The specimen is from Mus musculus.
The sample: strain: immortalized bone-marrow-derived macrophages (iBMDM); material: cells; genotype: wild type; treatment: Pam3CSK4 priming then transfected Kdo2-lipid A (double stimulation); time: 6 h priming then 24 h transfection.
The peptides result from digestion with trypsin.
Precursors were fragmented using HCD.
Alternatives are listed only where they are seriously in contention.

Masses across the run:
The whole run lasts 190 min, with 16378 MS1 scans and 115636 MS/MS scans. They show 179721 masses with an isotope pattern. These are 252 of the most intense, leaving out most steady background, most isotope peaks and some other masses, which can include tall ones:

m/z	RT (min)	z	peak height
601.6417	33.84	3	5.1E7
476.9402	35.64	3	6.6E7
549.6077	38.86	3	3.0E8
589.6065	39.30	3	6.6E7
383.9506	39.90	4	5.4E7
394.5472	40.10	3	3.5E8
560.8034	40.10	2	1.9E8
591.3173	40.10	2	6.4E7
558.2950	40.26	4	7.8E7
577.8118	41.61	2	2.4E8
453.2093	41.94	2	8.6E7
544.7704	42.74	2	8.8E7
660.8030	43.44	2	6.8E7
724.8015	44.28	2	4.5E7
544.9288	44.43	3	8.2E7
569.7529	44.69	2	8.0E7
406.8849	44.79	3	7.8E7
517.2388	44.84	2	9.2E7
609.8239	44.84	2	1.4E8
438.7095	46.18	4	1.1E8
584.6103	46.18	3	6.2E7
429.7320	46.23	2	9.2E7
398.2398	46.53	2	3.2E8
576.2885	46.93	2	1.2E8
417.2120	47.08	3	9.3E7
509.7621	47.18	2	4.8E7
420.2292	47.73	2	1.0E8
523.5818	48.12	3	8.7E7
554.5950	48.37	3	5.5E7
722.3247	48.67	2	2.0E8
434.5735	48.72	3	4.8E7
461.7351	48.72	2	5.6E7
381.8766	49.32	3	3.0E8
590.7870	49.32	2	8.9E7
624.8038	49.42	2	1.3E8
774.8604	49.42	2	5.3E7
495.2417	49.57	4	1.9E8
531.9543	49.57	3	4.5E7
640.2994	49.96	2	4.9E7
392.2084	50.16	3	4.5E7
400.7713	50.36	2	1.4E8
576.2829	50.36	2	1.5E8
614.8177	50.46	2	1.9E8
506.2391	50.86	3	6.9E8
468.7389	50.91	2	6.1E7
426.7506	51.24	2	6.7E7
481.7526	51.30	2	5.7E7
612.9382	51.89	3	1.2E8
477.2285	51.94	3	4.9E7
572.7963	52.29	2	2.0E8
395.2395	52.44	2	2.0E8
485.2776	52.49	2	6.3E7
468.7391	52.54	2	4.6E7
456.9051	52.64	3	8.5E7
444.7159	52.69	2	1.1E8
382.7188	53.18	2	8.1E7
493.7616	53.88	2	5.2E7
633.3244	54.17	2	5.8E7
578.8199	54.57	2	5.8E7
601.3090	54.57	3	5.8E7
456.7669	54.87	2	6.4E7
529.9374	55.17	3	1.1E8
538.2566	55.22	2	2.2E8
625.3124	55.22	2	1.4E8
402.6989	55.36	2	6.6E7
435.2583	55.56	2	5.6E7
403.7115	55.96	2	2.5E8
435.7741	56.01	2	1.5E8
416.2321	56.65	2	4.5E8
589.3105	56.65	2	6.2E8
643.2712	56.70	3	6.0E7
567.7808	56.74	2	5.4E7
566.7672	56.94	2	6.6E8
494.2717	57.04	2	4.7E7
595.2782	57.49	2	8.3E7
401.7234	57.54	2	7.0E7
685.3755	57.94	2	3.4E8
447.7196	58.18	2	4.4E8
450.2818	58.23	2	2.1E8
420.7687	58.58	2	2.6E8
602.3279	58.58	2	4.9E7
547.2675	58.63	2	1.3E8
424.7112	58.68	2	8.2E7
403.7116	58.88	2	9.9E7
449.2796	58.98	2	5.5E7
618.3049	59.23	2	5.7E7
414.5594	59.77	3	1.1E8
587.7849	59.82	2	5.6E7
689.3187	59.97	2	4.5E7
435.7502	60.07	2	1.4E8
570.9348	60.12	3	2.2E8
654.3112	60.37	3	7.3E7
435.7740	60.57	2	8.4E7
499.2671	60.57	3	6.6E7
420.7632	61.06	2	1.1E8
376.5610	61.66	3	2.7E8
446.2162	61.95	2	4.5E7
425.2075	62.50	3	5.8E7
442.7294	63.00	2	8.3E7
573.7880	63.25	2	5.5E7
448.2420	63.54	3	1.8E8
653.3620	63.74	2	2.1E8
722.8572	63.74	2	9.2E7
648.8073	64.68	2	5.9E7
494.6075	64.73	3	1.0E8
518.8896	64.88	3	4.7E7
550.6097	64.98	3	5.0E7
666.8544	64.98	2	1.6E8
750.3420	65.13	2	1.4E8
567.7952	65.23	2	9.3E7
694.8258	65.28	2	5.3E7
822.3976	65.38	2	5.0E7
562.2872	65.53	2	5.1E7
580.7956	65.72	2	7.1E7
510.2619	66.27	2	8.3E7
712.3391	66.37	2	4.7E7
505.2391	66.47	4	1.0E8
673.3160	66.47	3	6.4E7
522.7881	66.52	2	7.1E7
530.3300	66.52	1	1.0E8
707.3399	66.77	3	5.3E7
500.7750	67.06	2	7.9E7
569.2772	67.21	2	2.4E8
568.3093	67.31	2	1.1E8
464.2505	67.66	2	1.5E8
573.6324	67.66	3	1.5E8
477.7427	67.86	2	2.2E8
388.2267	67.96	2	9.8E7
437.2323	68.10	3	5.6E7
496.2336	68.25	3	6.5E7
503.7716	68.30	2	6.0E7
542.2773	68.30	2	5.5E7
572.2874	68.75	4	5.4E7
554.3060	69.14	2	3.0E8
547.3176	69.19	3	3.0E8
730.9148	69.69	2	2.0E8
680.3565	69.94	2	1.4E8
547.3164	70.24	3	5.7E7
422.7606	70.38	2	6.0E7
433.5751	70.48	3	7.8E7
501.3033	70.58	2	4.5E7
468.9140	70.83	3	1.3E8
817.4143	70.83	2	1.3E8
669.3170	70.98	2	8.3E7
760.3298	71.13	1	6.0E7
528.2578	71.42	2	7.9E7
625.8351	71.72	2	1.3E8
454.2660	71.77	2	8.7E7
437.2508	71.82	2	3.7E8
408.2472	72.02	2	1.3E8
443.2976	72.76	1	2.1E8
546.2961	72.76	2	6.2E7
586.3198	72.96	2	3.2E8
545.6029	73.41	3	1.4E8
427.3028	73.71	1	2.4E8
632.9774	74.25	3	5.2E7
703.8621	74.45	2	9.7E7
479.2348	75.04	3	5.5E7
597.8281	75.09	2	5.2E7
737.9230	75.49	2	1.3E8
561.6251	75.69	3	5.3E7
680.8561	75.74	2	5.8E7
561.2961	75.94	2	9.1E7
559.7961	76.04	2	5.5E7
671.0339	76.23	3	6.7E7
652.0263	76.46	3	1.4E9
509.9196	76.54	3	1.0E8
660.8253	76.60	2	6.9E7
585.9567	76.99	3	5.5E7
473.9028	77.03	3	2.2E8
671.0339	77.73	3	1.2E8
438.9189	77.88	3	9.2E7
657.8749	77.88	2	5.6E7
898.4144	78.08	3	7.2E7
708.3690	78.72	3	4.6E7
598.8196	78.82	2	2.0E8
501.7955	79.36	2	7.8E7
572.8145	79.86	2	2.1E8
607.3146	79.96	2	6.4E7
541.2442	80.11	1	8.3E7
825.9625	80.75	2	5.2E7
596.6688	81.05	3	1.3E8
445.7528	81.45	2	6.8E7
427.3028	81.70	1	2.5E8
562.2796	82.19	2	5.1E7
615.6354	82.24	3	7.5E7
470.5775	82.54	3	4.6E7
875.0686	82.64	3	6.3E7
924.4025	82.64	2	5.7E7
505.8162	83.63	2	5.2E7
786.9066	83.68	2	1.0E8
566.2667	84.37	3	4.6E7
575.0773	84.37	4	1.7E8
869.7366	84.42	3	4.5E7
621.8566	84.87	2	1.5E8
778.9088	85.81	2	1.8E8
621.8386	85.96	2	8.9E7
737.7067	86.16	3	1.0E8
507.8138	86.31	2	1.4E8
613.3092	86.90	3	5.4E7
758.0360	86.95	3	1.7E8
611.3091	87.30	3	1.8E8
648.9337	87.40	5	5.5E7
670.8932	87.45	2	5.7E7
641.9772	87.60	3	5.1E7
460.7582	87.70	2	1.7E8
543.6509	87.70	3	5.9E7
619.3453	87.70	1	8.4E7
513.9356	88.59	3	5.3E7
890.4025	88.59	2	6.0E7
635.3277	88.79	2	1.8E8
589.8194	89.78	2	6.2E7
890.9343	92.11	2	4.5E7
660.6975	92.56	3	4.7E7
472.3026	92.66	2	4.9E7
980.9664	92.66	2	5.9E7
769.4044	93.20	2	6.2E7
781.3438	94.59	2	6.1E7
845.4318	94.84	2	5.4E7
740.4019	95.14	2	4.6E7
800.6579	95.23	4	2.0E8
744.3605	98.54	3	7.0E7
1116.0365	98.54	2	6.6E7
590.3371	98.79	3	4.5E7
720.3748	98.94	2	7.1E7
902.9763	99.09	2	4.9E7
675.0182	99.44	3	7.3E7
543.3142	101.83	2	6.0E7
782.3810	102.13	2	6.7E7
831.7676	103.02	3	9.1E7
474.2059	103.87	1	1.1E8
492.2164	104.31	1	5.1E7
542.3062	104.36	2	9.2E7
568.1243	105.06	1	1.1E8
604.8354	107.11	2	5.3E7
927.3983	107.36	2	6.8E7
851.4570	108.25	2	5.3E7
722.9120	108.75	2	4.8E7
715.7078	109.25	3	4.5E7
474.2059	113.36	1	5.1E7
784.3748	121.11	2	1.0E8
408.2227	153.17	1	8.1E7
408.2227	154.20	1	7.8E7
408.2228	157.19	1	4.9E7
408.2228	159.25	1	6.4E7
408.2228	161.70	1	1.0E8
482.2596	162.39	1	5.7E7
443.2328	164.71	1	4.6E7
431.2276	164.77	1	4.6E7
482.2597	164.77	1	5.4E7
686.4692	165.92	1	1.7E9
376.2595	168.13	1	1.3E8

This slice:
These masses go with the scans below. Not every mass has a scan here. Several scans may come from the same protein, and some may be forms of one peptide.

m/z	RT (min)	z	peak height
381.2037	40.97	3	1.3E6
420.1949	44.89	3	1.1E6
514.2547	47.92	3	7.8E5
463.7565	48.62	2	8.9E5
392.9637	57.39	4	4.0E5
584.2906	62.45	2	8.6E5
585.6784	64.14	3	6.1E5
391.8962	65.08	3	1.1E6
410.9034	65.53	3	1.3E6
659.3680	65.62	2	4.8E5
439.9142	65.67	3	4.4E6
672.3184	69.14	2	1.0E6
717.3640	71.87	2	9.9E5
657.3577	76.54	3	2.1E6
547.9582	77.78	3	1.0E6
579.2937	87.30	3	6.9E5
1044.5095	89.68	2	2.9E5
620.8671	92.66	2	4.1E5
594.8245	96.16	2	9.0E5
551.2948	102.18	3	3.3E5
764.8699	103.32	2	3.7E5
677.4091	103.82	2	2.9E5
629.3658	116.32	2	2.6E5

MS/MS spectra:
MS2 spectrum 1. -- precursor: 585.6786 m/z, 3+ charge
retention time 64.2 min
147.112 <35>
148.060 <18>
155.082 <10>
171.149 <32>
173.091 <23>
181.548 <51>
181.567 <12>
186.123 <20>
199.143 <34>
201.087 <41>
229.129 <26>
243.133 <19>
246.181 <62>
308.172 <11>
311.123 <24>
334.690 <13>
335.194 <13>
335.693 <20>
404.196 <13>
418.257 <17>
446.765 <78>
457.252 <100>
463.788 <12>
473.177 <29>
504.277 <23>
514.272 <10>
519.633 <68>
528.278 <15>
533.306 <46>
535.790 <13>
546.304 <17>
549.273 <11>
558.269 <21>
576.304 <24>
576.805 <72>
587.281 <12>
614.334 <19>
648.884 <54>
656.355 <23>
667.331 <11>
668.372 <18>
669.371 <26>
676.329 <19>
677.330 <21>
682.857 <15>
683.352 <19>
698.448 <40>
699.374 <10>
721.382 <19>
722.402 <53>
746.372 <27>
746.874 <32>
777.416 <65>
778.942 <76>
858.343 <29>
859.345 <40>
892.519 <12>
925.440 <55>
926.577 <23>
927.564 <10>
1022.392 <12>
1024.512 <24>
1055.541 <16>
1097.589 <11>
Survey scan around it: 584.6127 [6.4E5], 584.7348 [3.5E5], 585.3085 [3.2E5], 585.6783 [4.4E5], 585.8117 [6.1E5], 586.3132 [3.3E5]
Marked peaks:
ion	m/z
y1	147.112
y9++	463.788
y13++	648.884
y14++	722.402
y15++	778.942
y15+++	519.633
b2	199.143
a2	171.149
Best match: VVIM[Oxidation]GAGK[Carbamidomethyl]PAAVVLQTK (long shot)

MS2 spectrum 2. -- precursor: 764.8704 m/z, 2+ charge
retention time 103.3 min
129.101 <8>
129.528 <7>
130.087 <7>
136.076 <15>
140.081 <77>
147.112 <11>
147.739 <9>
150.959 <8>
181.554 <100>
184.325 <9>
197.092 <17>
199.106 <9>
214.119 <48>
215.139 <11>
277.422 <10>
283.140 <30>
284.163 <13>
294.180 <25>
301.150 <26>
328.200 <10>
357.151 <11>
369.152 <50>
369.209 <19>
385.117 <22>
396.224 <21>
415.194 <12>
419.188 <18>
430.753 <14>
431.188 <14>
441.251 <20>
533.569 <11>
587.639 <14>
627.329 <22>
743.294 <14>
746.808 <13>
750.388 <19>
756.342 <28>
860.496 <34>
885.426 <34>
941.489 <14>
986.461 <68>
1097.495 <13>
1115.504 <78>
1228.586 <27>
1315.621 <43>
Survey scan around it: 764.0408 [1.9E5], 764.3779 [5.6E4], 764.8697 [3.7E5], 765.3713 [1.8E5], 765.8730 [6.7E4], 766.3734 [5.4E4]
Marked peaks:
ion	m/z
y1	147.112
y2	294.180
y3	441.251
y4	627.329
y6	885.426
y7	986.461
y8	1115.504
y9	1228.586
y10	1315.621
b2	214.119
b3	301.150
y1-H2O	129.101
y1-NH3	130.087
y8-H2O	1097.495
b2-NH3	197.092
b3-H2O	283.140
b4-H2O	396.224
Best match: VNSLETEEWFFK (near certain)

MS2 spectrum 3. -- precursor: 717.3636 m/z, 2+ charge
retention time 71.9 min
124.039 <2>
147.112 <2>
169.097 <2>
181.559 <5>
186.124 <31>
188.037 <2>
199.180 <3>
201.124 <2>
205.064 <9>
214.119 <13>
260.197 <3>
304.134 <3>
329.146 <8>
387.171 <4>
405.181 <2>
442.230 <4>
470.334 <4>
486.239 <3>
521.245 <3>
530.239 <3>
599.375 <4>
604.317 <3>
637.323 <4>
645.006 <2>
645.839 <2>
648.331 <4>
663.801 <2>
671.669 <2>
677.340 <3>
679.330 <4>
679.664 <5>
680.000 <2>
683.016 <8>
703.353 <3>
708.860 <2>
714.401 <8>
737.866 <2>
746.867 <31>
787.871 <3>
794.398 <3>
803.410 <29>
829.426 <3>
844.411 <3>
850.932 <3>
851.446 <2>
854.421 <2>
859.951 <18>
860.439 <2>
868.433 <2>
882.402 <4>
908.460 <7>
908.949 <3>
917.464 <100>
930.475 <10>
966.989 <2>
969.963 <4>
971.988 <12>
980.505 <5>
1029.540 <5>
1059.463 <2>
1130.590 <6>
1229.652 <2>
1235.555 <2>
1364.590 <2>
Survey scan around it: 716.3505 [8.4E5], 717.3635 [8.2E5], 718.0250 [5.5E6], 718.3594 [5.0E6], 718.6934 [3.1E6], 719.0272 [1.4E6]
Marked peaks:
ion	m/z
y1	147.112
y6	714.401
y7	829.426
y8	930.475
y9	1029.540
y10	1130.590
y11	1229.652
b2	205.064
b3	304.134
b4	405.181
b4-H2O	387.171
b5-H2O	486.239
Best match: GM[Oxidation]VTVTDPDLIEK (very likely)

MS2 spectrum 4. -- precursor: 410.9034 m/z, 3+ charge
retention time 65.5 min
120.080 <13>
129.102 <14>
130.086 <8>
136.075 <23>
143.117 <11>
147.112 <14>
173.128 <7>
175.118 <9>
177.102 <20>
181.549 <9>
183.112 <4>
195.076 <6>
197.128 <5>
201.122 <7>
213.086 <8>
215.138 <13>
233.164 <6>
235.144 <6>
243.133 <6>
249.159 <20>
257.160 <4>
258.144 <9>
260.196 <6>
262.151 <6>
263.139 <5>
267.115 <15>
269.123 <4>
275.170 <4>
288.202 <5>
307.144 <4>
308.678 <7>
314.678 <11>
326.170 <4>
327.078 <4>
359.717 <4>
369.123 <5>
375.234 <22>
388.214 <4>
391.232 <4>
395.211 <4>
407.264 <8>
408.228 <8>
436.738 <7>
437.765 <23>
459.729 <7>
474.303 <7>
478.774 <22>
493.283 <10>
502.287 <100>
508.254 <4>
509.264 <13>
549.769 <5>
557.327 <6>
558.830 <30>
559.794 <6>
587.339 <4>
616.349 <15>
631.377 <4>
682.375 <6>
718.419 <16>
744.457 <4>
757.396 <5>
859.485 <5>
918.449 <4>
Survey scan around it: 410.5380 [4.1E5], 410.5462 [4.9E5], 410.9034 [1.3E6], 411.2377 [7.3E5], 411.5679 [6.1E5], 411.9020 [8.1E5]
Marked peaks:
ion	m/z
y1	175.118
y2	262.151
y3	375.234
y4	474.303
y6	718.419
y6++	359.717
y7++	437.765
y8++	502.287
y9++	558.830
y10++	587.339
b7	757.396
y8-H2O++	493.283
imm. F	120.080
Best match: GGIERPFVLSR (near certain)

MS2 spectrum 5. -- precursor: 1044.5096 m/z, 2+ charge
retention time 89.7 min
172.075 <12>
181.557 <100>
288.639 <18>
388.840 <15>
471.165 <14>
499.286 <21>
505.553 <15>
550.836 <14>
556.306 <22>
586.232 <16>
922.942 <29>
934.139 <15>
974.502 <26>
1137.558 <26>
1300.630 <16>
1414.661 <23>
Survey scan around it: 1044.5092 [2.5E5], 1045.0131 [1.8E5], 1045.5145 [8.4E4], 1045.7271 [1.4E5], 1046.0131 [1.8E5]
Marked peaks:
ion	m/z
y5	499.286
y6	556.306
y10	974.502
y11	1137.558
y12	1300.630
y13	1414.661
y17++	922.942
Best match: ATAPVSFNYYGM[Oxidation]ITGPPASK (very likely)

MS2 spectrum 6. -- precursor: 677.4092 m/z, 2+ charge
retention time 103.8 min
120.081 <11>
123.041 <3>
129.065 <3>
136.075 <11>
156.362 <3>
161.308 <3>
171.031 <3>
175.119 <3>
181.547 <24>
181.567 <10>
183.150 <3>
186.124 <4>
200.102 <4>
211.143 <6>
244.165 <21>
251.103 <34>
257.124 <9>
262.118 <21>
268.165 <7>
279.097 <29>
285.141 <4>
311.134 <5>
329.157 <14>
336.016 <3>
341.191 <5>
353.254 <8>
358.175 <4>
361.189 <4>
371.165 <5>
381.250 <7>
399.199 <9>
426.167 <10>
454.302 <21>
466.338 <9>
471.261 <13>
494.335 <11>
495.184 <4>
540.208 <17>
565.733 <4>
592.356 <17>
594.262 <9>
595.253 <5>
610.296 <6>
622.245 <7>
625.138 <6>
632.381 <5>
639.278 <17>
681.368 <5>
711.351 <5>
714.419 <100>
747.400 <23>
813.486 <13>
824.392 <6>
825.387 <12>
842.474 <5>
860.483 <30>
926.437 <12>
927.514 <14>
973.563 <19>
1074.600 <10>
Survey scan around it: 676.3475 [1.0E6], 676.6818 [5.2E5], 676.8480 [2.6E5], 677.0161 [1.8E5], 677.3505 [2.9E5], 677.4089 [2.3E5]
Marked peaks:
ion	m/z
y1	175.119
y7	747.400
y8	860.483
y9	973.563
y11++	592.356
b3	268.165
b4	381.250
b5	494.335
y8-H2O	842.474
a4	353.254
a5	466.338
Best match: LGPLLLDSSLAVR (near certain)
Another precursor seems to contribute: DYFNVPYPLPK, 2+, precursor 676.85. Ions: y2 244.165, b2 279.097, b3 426.167, y4 454.302, b4 540.208, b5 639.278, y6 714.419, y7 813.486, y9 1074.600

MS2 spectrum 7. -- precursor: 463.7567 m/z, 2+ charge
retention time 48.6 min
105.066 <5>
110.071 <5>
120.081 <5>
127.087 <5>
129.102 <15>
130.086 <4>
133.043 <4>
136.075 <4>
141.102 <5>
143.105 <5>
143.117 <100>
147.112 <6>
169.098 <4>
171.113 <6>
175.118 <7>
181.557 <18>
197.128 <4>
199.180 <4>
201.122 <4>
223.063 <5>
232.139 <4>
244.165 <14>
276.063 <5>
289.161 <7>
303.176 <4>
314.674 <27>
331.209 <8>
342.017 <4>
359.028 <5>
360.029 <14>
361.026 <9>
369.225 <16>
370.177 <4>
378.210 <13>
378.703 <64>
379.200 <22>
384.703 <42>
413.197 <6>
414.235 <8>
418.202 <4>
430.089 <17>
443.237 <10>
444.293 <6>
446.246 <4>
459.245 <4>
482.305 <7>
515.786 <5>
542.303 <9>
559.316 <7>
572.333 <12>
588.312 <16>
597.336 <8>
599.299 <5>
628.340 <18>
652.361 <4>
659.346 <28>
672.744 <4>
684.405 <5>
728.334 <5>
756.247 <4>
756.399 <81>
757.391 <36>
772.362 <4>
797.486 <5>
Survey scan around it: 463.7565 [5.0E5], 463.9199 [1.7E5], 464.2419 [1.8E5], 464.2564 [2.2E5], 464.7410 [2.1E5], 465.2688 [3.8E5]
Marked peaks:
ion	m/z
y1	175.118
y2	289.161
y3	418.202
y5	588.312
y6	659.346
y7	756.399
y7++	378.703
b1	171.113
b4-H2O	378.210
a1	143.117
internal-PA-CO	141.102
internal-PA	169.098
Best match: [Carbamidomethyl]-IPAGLENR (very likely)

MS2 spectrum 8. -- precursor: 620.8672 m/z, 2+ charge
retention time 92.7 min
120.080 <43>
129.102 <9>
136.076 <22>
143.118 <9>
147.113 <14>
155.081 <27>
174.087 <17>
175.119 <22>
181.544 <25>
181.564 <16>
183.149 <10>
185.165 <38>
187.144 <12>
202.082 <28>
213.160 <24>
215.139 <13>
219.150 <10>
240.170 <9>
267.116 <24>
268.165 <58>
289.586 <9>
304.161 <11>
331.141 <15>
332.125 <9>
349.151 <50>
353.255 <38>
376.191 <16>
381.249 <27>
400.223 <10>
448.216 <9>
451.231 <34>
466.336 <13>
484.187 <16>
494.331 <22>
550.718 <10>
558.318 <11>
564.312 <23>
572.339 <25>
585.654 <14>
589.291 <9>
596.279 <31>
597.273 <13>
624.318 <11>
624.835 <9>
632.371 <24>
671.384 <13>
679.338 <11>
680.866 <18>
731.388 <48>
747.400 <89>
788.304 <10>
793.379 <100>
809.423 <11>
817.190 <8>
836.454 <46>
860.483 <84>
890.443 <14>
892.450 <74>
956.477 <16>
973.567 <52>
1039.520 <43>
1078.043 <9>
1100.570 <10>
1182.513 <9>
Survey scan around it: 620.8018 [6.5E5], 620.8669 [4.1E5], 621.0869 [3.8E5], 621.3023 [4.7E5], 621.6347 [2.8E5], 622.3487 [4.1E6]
Against scan 6, the neutral mass is about 113.08 Da lighter. The peaks in common include that scan's y1, y7, y8 and y9. Moved by the same mass: scan 6's b3 to 155.081 (b2 here), b4 to 268.165 (b3 here), b5 to 381.249 (b4 here).
Marked peaks:
ion	m/z
y1	175.119
y6	632.371
y7	747.400
y8	860.483
y9	973.567
b2	155.081
b3	268.165
b4	381.249
b5	494.331
a3	240.170
a4	353.255
a5	466.336
Best match: GPLLLDSSLAVR (near certain)

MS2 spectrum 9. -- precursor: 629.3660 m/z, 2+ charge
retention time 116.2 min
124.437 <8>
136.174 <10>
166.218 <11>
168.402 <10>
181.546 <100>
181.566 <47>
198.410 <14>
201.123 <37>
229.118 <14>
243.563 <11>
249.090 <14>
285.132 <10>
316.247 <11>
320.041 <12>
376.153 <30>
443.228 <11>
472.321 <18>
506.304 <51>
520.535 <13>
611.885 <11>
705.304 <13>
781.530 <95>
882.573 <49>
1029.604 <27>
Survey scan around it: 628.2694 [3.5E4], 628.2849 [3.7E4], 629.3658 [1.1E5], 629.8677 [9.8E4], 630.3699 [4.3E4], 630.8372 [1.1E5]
Marked peaks:
ion	m/z
y4	472.321
y7	781.530
y8	882.573
y9	1029.604
b2	229.118
b3	376.153
y9-H2O++	506.304
a2	201.123
internal-M[Oxidation]T	249.090
Best match: DIM[Oxidation]TPLVALLR (very likely)

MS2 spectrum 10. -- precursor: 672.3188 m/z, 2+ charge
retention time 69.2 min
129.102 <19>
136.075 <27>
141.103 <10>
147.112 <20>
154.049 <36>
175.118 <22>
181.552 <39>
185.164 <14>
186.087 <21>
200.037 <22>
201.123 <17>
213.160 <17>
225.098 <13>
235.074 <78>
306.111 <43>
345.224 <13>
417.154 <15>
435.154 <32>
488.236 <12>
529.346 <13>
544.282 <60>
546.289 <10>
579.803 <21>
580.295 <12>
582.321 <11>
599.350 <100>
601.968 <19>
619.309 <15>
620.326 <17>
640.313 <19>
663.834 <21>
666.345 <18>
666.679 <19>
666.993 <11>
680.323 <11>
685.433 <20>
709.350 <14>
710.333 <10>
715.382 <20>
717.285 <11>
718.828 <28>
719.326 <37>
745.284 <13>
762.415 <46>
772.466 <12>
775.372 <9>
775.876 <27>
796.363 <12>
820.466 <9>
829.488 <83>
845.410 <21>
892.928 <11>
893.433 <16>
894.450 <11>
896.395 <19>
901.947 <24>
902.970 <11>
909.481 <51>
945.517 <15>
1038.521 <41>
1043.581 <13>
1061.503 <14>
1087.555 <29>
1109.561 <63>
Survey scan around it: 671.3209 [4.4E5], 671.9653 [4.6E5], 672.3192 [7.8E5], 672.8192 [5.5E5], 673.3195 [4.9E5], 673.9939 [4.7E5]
Marked peaks:
ion	m/z
y1	147.112
y5	599.350
y6	762.415
y7	909.481
y8	1038.521
y9	1109.561
b2	235.074
b3	306.111
b4	435.154
b6	745.284
y1-H2O	129.102
y5-NH3	582.321
a6	717.285
imm. Y	136.075
Best match: SM[Oxidation]AEFYPNLQK (near certain)
Another precursor seems to contribute: ATEDVGSGVALVAR, 2+, precursor 672.86. Ions: y1 175.118, y3 345.224, y5 529.346, y7 685.433, y8 772.466, y9 829.488, y11 1043.581

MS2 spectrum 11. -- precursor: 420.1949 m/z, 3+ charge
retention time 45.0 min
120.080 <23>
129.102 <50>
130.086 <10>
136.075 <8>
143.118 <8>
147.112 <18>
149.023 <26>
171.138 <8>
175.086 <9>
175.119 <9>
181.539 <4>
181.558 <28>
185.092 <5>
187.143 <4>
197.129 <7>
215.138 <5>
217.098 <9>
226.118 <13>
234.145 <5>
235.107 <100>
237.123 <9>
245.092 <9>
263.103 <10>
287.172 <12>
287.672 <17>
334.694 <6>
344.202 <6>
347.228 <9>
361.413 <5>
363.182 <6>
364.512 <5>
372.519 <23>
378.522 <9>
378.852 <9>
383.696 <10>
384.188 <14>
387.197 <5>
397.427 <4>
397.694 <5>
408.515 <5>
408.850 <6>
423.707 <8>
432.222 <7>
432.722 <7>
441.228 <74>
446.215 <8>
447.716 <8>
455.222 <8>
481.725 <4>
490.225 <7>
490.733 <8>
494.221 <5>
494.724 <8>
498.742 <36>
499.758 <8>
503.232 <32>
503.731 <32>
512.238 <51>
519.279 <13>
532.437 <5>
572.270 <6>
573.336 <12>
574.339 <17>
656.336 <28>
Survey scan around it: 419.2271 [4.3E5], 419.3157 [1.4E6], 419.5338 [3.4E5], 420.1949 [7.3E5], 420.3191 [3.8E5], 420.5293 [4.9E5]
Marked peaks:
ion	m/z
y1	147.112
y3	347.228
y5	519.279
y6	656.336
y8++	441.228
y9++	498.742
y10++	572.270
b2	263.103
y1-H2O	129.102
y1-NH3	130.086
y7-H2O++	383.696
y7-NH3++	384.188
y8-H2O++	432.222
y9-NH3++	490.225
b2-H2O	245.092
a2	235.107
internal-PQ	226.118
imm. F	120.080
y8-H2O++ isotope	432.722
Best match: DFDPQHGDTVK (near certain)

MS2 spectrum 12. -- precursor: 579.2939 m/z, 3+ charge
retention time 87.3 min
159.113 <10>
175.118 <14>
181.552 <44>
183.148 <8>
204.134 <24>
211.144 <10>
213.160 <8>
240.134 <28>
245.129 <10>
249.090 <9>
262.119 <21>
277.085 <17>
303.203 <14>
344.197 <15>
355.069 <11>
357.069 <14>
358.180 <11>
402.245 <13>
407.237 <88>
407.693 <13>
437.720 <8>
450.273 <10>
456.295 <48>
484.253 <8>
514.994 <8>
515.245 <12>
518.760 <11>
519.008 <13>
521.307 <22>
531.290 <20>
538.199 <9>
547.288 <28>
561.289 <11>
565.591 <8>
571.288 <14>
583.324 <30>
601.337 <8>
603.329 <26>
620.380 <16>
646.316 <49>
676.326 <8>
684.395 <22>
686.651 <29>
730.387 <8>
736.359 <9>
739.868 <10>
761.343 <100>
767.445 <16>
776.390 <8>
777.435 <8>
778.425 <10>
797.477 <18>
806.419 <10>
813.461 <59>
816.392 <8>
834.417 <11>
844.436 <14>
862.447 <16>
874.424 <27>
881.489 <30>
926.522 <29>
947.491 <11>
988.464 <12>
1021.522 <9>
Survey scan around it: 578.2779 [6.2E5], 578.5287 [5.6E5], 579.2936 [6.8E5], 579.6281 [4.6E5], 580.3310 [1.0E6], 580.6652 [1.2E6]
Marked peaks:
ion	m/z
y1	175.118
y3	402.245
y4	531.290
y5	646.316
y6	761.343
y7	874.424
y7++	437.720
y8	988.464
y12++	739.868
b5	601.337
b7	862.447
b2-H2O	240.134
b4-H2O	484.253
b5-H2O	583.324
b6-H2O	730.387
b7-H2O	844.436
internal-PFV	344.197
Best match: EKPFVFNLDDENIR (near certain)

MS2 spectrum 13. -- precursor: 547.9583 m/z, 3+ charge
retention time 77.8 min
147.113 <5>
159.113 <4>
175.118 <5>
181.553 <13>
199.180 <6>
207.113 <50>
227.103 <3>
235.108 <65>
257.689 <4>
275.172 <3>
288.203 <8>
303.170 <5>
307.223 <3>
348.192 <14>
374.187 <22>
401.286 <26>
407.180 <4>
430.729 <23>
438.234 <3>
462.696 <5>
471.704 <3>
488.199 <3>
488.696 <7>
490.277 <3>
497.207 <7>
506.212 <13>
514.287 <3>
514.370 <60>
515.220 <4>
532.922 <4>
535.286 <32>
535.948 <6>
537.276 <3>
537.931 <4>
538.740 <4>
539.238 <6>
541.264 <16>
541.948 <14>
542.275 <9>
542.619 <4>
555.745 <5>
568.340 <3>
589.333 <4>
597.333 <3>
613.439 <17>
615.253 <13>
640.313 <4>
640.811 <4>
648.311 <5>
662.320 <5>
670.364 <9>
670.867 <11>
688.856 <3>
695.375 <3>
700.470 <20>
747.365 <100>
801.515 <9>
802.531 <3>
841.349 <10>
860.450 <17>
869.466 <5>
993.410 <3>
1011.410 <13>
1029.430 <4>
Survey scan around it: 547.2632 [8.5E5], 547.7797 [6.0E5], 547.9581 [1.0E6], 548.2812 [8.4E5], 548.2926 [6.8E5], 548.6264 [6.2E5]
Marked peaks:
ion	m/z
y1	175.118
y2	288.203
y3	401.286
y4	514.370
y4++	257.689
y5	613.439
y5++	307.223
y6	700.470
y7	801.515
b2	235.108
b5	615.253
b7	841.349
b8++	471.704
b9	1029.430
b9++	515.220
y12-H2O++	695.375
b8-H2O++	462.696
b9-H2O	1011.410
b9-H2O++	506.212
b10-H2O++	555.745
a2	207.113
p-H2O+++	541.948
internal-PE	227.103
Best match: SFQHDPETSVLILR (near certain)

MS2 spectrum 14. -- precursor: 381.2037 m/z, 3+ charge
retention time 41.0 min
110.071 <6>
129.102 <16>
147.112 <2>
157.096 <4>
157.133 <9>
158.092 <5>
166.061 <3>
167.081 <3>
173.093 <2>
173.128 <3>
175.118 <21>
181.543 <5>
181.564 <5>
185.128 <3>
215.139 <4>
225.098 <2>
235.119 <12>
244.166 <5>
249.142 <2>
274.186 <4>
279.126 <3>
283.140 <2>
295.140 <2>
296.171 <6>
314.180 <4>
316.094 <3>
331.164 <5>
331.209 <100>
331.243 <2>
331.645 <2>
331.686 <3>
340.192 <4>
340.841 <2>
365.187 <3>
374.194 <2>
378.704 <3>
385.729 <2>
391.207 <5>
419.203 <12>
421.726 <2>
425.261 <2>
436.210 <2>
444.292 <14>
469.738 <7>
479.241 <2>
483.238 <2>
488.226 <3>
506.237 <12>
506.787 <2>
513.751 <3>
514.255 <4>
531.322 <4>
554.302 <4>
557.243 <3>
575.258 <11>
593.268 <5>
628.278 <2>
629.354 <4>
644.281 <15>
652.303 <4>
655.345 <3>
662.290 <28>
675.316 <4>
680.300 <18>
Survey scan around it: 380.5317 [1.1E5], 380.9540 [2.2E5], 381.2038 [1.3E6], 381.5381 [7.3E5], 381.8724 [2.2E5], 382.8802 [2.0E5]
Marked peaks:
ion	m/z
y1	175.118
y2	274.186
y3	331.209
y4	444.292
y5	531.322
y8++	421.726
y1-NH3	158.092
y3-NH3	314.180
b4-H2O	419.203
b5-H2O	506.237
b6-H2O	593.268
b7-H2O	680.300
internal-GV-CO	129.102
internal-GV	157.096
internal-HS	225.098
imm. H	110.071
Best match: EGIHSSSIGVR (near certain)

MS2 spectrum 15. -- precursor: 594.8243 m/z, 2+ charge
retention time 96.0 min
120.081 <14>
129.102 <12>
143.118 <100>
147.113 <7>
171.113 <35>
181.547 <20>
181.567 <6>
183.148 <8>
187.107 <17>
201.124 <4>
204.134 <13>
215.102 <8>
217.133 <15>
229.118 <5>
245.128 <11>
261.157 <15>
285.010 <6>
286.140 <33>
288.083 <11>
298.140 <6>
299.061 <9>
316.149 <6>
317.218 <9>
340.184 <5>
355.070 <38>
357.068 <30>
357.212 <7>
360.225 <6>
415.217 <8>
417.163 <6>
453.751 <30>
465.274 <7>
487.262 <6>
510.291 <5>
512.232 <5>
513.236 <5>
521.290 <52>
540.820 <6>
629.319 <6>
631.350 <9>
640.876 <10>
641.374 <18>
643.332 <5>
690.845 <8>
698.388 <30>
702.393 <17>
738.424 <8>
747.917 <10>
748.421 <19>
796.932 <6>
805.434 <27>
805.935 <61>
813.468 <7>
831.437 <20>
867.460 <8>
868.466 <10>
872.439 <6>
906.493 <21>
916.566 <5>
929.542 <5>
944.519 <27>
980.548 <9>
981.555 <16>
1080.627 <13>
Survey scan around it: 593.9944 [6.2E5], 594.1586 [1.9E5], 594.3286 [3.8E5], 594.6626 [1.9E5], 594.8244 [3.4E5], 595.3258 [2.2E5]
Marked peaks:
ion	m/z
y1	147.113
y2	204.134
y3	317.218
y5	631.350
y6	702.393
y7	831.437
y8	944.519
y9++	521.290
b2	245.128
y1-H2O	129.102
y2-NH3	187.107
a2	217.133
internal-PLE	340.184
imm. F	120.081
Best match: FPLEAWQIGK (near certain)

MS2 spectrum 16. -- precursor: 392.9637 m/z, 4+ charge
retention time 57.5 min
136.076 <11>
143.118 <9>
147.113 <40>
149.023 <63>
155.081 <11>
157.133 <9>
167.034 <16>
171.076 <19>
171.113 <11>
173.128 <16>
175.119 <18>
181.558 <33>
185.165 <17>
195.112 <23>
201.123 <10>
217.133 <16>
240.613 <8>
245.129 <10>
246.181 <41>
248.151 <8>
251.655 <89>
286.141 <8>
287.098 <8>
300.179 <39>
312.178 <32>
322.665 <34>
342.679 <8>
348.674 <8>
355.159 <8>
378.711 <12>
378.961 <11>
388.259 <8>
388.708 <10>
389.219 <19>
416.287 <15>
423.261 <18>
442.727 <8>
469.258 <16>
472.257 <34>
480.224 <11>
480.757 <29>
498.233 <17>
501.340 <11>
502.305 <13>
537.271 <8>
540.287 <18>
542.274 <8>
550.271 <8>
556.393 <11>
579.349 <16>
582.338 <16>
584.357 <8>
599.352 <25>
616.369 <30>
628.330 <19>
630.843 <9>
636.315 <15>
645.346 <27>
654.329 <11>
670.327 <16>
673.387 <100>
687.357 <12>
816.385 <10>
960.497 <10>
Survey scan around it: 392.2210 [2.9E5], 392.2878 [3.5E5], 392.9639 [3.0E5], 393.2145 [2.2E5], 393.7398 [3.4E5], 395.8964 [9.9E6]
Marked peaks:
ion	m/z
y1	175.119
y3	469.258
y4	582.338
y6++	388.708
y8	960.497
y8++	480.757
y11++	630.843
y13+++	472.257
b2	155.081
b12-NH3++	542.274
Best match: GPGPTAKPSGHLFFR (very likely)

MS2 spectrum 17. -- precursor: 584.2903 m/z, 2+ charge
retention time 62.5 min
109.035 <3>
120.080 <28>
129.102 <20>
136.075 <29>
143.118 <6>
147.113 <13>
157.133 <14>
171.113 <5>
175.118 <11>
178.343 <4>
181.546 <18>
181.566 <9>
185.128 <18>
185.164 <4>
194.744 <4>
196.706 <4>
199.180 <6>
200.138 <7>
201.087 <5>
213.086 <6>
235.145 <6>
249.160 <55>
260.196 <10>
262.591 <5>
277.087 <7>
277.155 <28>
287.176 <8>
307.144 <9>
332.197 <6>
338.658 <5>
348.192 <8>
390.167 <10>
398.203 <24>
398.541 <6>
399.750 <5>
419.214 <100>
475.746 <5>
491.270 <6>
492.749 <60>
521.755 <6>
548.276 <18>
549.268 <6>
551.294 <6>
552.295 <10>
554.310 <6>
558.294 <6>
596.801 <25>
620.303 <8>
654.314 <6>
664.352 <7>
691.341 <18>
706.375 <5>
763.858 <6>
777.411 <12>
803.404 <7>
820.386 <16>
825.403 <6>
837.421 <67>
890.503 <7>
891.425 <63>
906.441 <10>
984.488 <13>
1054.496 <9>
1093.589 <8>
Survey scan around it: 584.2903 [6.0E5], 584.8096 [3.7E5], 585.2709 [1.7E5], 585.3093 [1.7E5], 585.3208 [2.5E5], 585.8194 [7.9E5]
Marked peaks:
ion	m/z
y1	147.113
y2	307.144
y4	491.270
y5	620.303
y6	691.341
y7	820.386
y8	891.425
y9	1054.496
b2	277.155
b3	348.192
b5	548.276
y1-H2O	129.102
a2	249.160
imm. Y	136.075
Best match: LYAEAEALC[Carbamidomethyl]K (near certain)

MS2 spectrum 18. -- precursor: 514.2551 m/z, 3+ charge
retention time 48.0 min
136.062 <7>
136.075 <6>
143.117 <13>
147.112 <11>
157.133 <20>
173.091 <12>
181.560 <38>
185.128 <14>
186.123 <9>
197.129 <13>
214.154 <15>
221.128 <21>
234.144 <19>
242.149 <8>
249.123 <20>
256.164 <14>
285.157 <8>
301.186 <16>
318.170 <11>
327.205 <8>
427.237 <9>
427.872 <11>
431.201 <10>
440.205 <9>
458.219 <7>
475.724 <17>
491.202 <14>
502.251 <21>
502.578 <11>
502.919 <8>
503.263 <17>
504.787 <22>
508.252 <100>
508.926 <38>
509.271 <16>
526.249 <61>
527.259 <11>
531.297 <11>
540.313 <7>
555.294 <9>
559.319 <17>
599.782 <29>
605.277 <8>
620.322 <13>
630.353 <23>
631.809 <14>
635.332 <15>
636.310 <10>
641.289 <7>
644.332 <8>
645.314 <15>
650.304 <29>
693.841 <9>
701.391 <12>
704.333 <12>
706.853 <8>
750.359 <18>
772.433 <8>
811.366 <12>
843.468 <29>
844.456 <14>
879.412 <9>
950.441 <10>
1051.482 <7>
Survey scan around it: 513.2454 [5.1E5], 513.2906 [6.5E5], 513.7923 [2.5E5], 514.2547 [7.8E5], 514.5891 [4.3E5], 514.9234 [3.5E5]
Marked peaks:
ion	m/z
y1	147.112
y2	234.144
y6	635.332
y6++	318.170
y7	750.359
y8	879.412
y8++	440.205
y9	950.441
y9++	475.724
y10	1051.482
y10++	526.249
y11++	599.782
y12++	650.304
y13++	706.853
b2	242.149
y3-H2O++	173.091
y8-H2O++	431.201
b6-H2O	644.332
b6-NH3	645.314
a2	214.154
p-H2O+++	508.252
internal-GK	186.123
internal-TF-CO	221.128
internal-TF	249.123
Best match: QLTFTAEDSGKESK (near certain)

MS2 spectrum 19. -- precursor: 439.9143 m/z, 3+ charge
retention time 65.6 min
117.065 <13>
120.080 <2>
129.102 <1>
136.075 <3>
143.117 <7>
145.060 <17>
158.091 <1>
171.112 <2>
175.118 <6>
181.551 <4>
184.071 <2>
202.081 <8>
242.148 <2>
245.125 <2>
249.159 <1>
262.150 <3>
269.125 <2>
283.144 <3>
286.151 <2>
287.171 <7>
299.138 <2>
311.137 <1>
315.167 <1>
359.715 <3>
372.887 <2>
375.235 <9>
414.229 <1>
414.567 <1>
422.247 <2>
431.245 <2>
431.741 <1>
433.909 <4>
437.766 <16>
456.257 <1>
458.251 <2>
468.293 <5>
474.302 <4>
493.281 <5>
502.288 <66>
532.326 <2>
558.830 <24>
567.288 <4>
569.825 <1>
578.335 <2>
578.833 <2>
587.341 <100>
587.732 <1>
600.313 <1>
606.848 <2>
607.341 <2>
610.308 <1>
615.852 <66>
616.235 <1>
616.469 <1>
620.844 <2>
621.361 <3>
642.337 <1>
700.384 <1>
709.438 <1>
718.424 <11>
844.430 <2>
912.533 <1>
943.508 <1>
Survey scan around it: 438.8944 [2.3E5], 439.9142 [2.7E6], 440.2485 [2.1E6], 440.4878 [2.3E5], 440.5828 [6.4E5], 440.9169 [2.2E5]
Against scan 4, this peptide measures about 87.03 Da heavier. Recurring here: scan 4's y3, y4, y6, y6++, y7++, y8++, y9++ and y10++. Shifted by that mass: that scan's b7 to 844.430 (b8 here).
Marked peaks:
ion	m/z
y1	175.118
y2	262.150
y3	375.235
y4	474.302
y6	718.424
y6++	359.715
y7++	437.766
y8++	502.288
y9++	558.830
y9+++	372.887
y10++	587.341
y11++	615.852
b2	145.060
b3	202.081
b4	315.167
b6	600.313
b8	844.430
b9	943.508
y1-NH3	158.091
y2-NH3	245.125
y8-H2O++	493.281
y10-H2O++	578.335
y10-NH3++	578.833
y11-H2O++	606.848
y11-NH3++	607.341
b3-H2O	184.071
a2	117.065
a4	287.171
p-H2O+++	433.909
internal-GI-CO	143.117
internal-GI	171.112
internal-ER	286.151
internal-GIER	456.257
imm. F	120.080
Best match: SGGIERPFVLSR (near certain)

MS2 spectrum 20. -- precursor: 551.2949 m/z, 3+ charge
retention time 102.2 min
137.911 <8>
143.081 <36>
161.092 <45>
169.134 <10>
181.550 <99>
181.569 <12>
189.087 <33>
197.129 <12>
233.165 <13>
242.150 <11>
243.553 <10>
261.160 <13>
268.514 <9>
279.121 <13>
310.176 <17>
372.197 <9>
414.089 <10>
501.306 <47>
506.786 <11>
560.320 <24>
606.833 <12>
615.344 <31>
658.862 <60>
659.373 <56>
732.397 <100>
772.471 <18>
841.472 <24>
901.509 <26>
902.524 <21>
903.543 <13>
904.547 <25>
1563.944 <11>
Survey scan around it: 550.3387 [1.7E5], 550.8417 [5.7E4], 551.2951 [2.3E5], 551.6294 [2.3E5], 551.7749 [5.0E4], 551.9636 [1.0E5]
Marked peaks:
ion	m/z
y2	310.176
y4	560.320
y6	772.471
y7	901.509
y10++	615.344
y11++	658.862
y12++	732.397
b2	189.087
y10-NH3++	606.833
a2	161.092
internal-LQ	242.150
Best match: STFSSLQELVLHYK (near certain)

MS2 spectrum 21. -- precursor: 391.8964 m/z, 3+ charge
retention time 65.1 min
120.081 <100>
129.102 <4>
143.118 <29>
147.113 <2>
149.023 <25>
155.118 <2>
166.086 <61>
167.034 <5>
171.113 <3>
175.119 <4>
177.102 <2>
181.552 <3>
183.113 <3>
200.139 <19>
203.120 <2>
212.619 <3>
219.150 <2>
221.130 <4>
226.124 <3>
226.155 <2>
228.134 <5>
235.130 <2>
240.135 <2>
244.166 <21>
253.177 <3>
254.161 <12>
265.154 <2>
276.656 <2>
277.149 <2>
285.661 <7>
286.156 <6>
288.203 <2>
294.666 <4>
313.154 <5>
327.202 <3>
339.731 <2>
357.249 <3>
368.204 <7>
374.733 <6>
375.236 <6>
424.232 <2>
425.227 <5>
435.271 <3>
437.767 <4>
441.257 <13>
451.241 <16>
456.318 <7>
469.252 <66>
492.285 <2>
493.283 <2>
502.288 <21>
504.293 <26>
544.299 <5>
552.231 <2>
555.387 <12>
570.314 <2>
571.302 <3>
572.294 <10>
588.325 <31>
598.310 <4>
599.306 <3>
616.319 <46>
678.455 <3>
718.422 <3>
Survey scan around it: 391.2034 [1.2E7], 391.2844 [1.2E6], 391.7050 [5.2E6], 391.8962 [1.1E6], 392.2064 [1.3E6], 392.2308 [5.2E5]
Marked peaks:
ion	m/z
y1	175.119
y3	375.236
y6	718.422
y7++	437.767
y8++	502.288
b2	171.113
y8-H2O++	493.283
a2	143.118
imm. F	120.081
Best match: GIERPFVLSR (toss-up)

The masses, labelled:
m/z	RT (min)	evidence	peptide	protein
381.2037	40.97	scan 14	EGIHSSSIGVR	Heatr3
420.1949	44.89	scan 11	DFDPQHGDTVK	Hck
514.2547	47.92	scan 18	QLTFTAEDSGKESK	Tsnax
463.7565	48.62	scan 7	[Carbamidomethyl]-IPAGLENR	Ddt
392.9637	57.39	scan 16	GPGPTAKPSGHLFFR	Brox
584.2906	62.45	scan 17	LYAEAEALC[Carbamidomethyl]K	Brox
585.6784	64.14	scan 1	VVIM[Oxidation]GAGK[Carbamidomethyl]PAAVVLQTK (only a guess)	Ganab, if the peptide is right
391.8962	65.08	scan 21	GIERPFVLSR (only a guess)	Ganab, if the peptide is right
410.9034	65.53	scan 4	GGIERPFVLSR	Ganab
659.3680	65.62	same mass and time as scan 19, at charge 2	SGGIERPFVLSR	Ganab
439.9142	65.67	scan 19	SGGIERPFVLSR	Ganab
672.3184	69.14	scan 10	SM[Oxidation]AEFYPNLQK	Stard5
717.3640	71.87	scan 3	GM[Oxidation]VTVTDPDLIEK	Uba6
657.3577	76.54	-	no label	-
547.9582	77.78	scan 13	SFQHDPETSVLILR	Ganab
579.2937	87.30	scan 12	EKPFVFNLDDENIR	Plekha2
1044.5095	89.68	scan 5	ATAPVSFNYYGM[Oxidation]ITGPPASK	Brox
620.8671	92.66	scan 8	GPLLLDSSLAVR	Heatr3
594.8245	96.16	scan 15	FPLEAWQIGK	Ddt
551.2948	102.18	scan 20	STFSSLQELVLHYK	Hck
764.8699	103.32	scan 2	VNSLETEEWFFK	Hck
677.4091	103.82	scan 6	LGPLLLDSSLAVR	Heatr3
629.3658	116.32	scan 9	DIM[Oxidation]TPLVALLR	Heatr3

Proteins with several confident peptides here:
- Scans 2, 11 and 20: 3 peptides of Tyrosine-protein kinase HCK (Hck, P08103). These scans cover residues 134-145, 184-194 and 212-225 of its 524 residues.
- Scans 4, 13 and 19: 3 peptides of Neutral alpha-glucosidase AB (Ganab, Q8BHN3). These scans cover residues 591-602 and 916-929 of its 944 residues. Scans 1 and 21 may belong here too.
- Scans 5, 16 and 17: 3 peptides of BRO1 domain-containing protein BROX (Brox, Q8K2Q7). These scans cover residues 12-31, 280-289 and 296-310 of its 411 residues.
- Scans 6, 8, 9 and 14: 4 peptides of HEAT repeat-containing protein 3 (Heatr3, Q8BQM4). These scans cover residues 84-96, 122-132 and 545-555 of its 679 residues.
- Scans 7 and 15: 2 peptides of D-dopachrome decarboxylase (Ddt, O35215). These scans cover residues 15-22 and 101-110 of its 118 residues.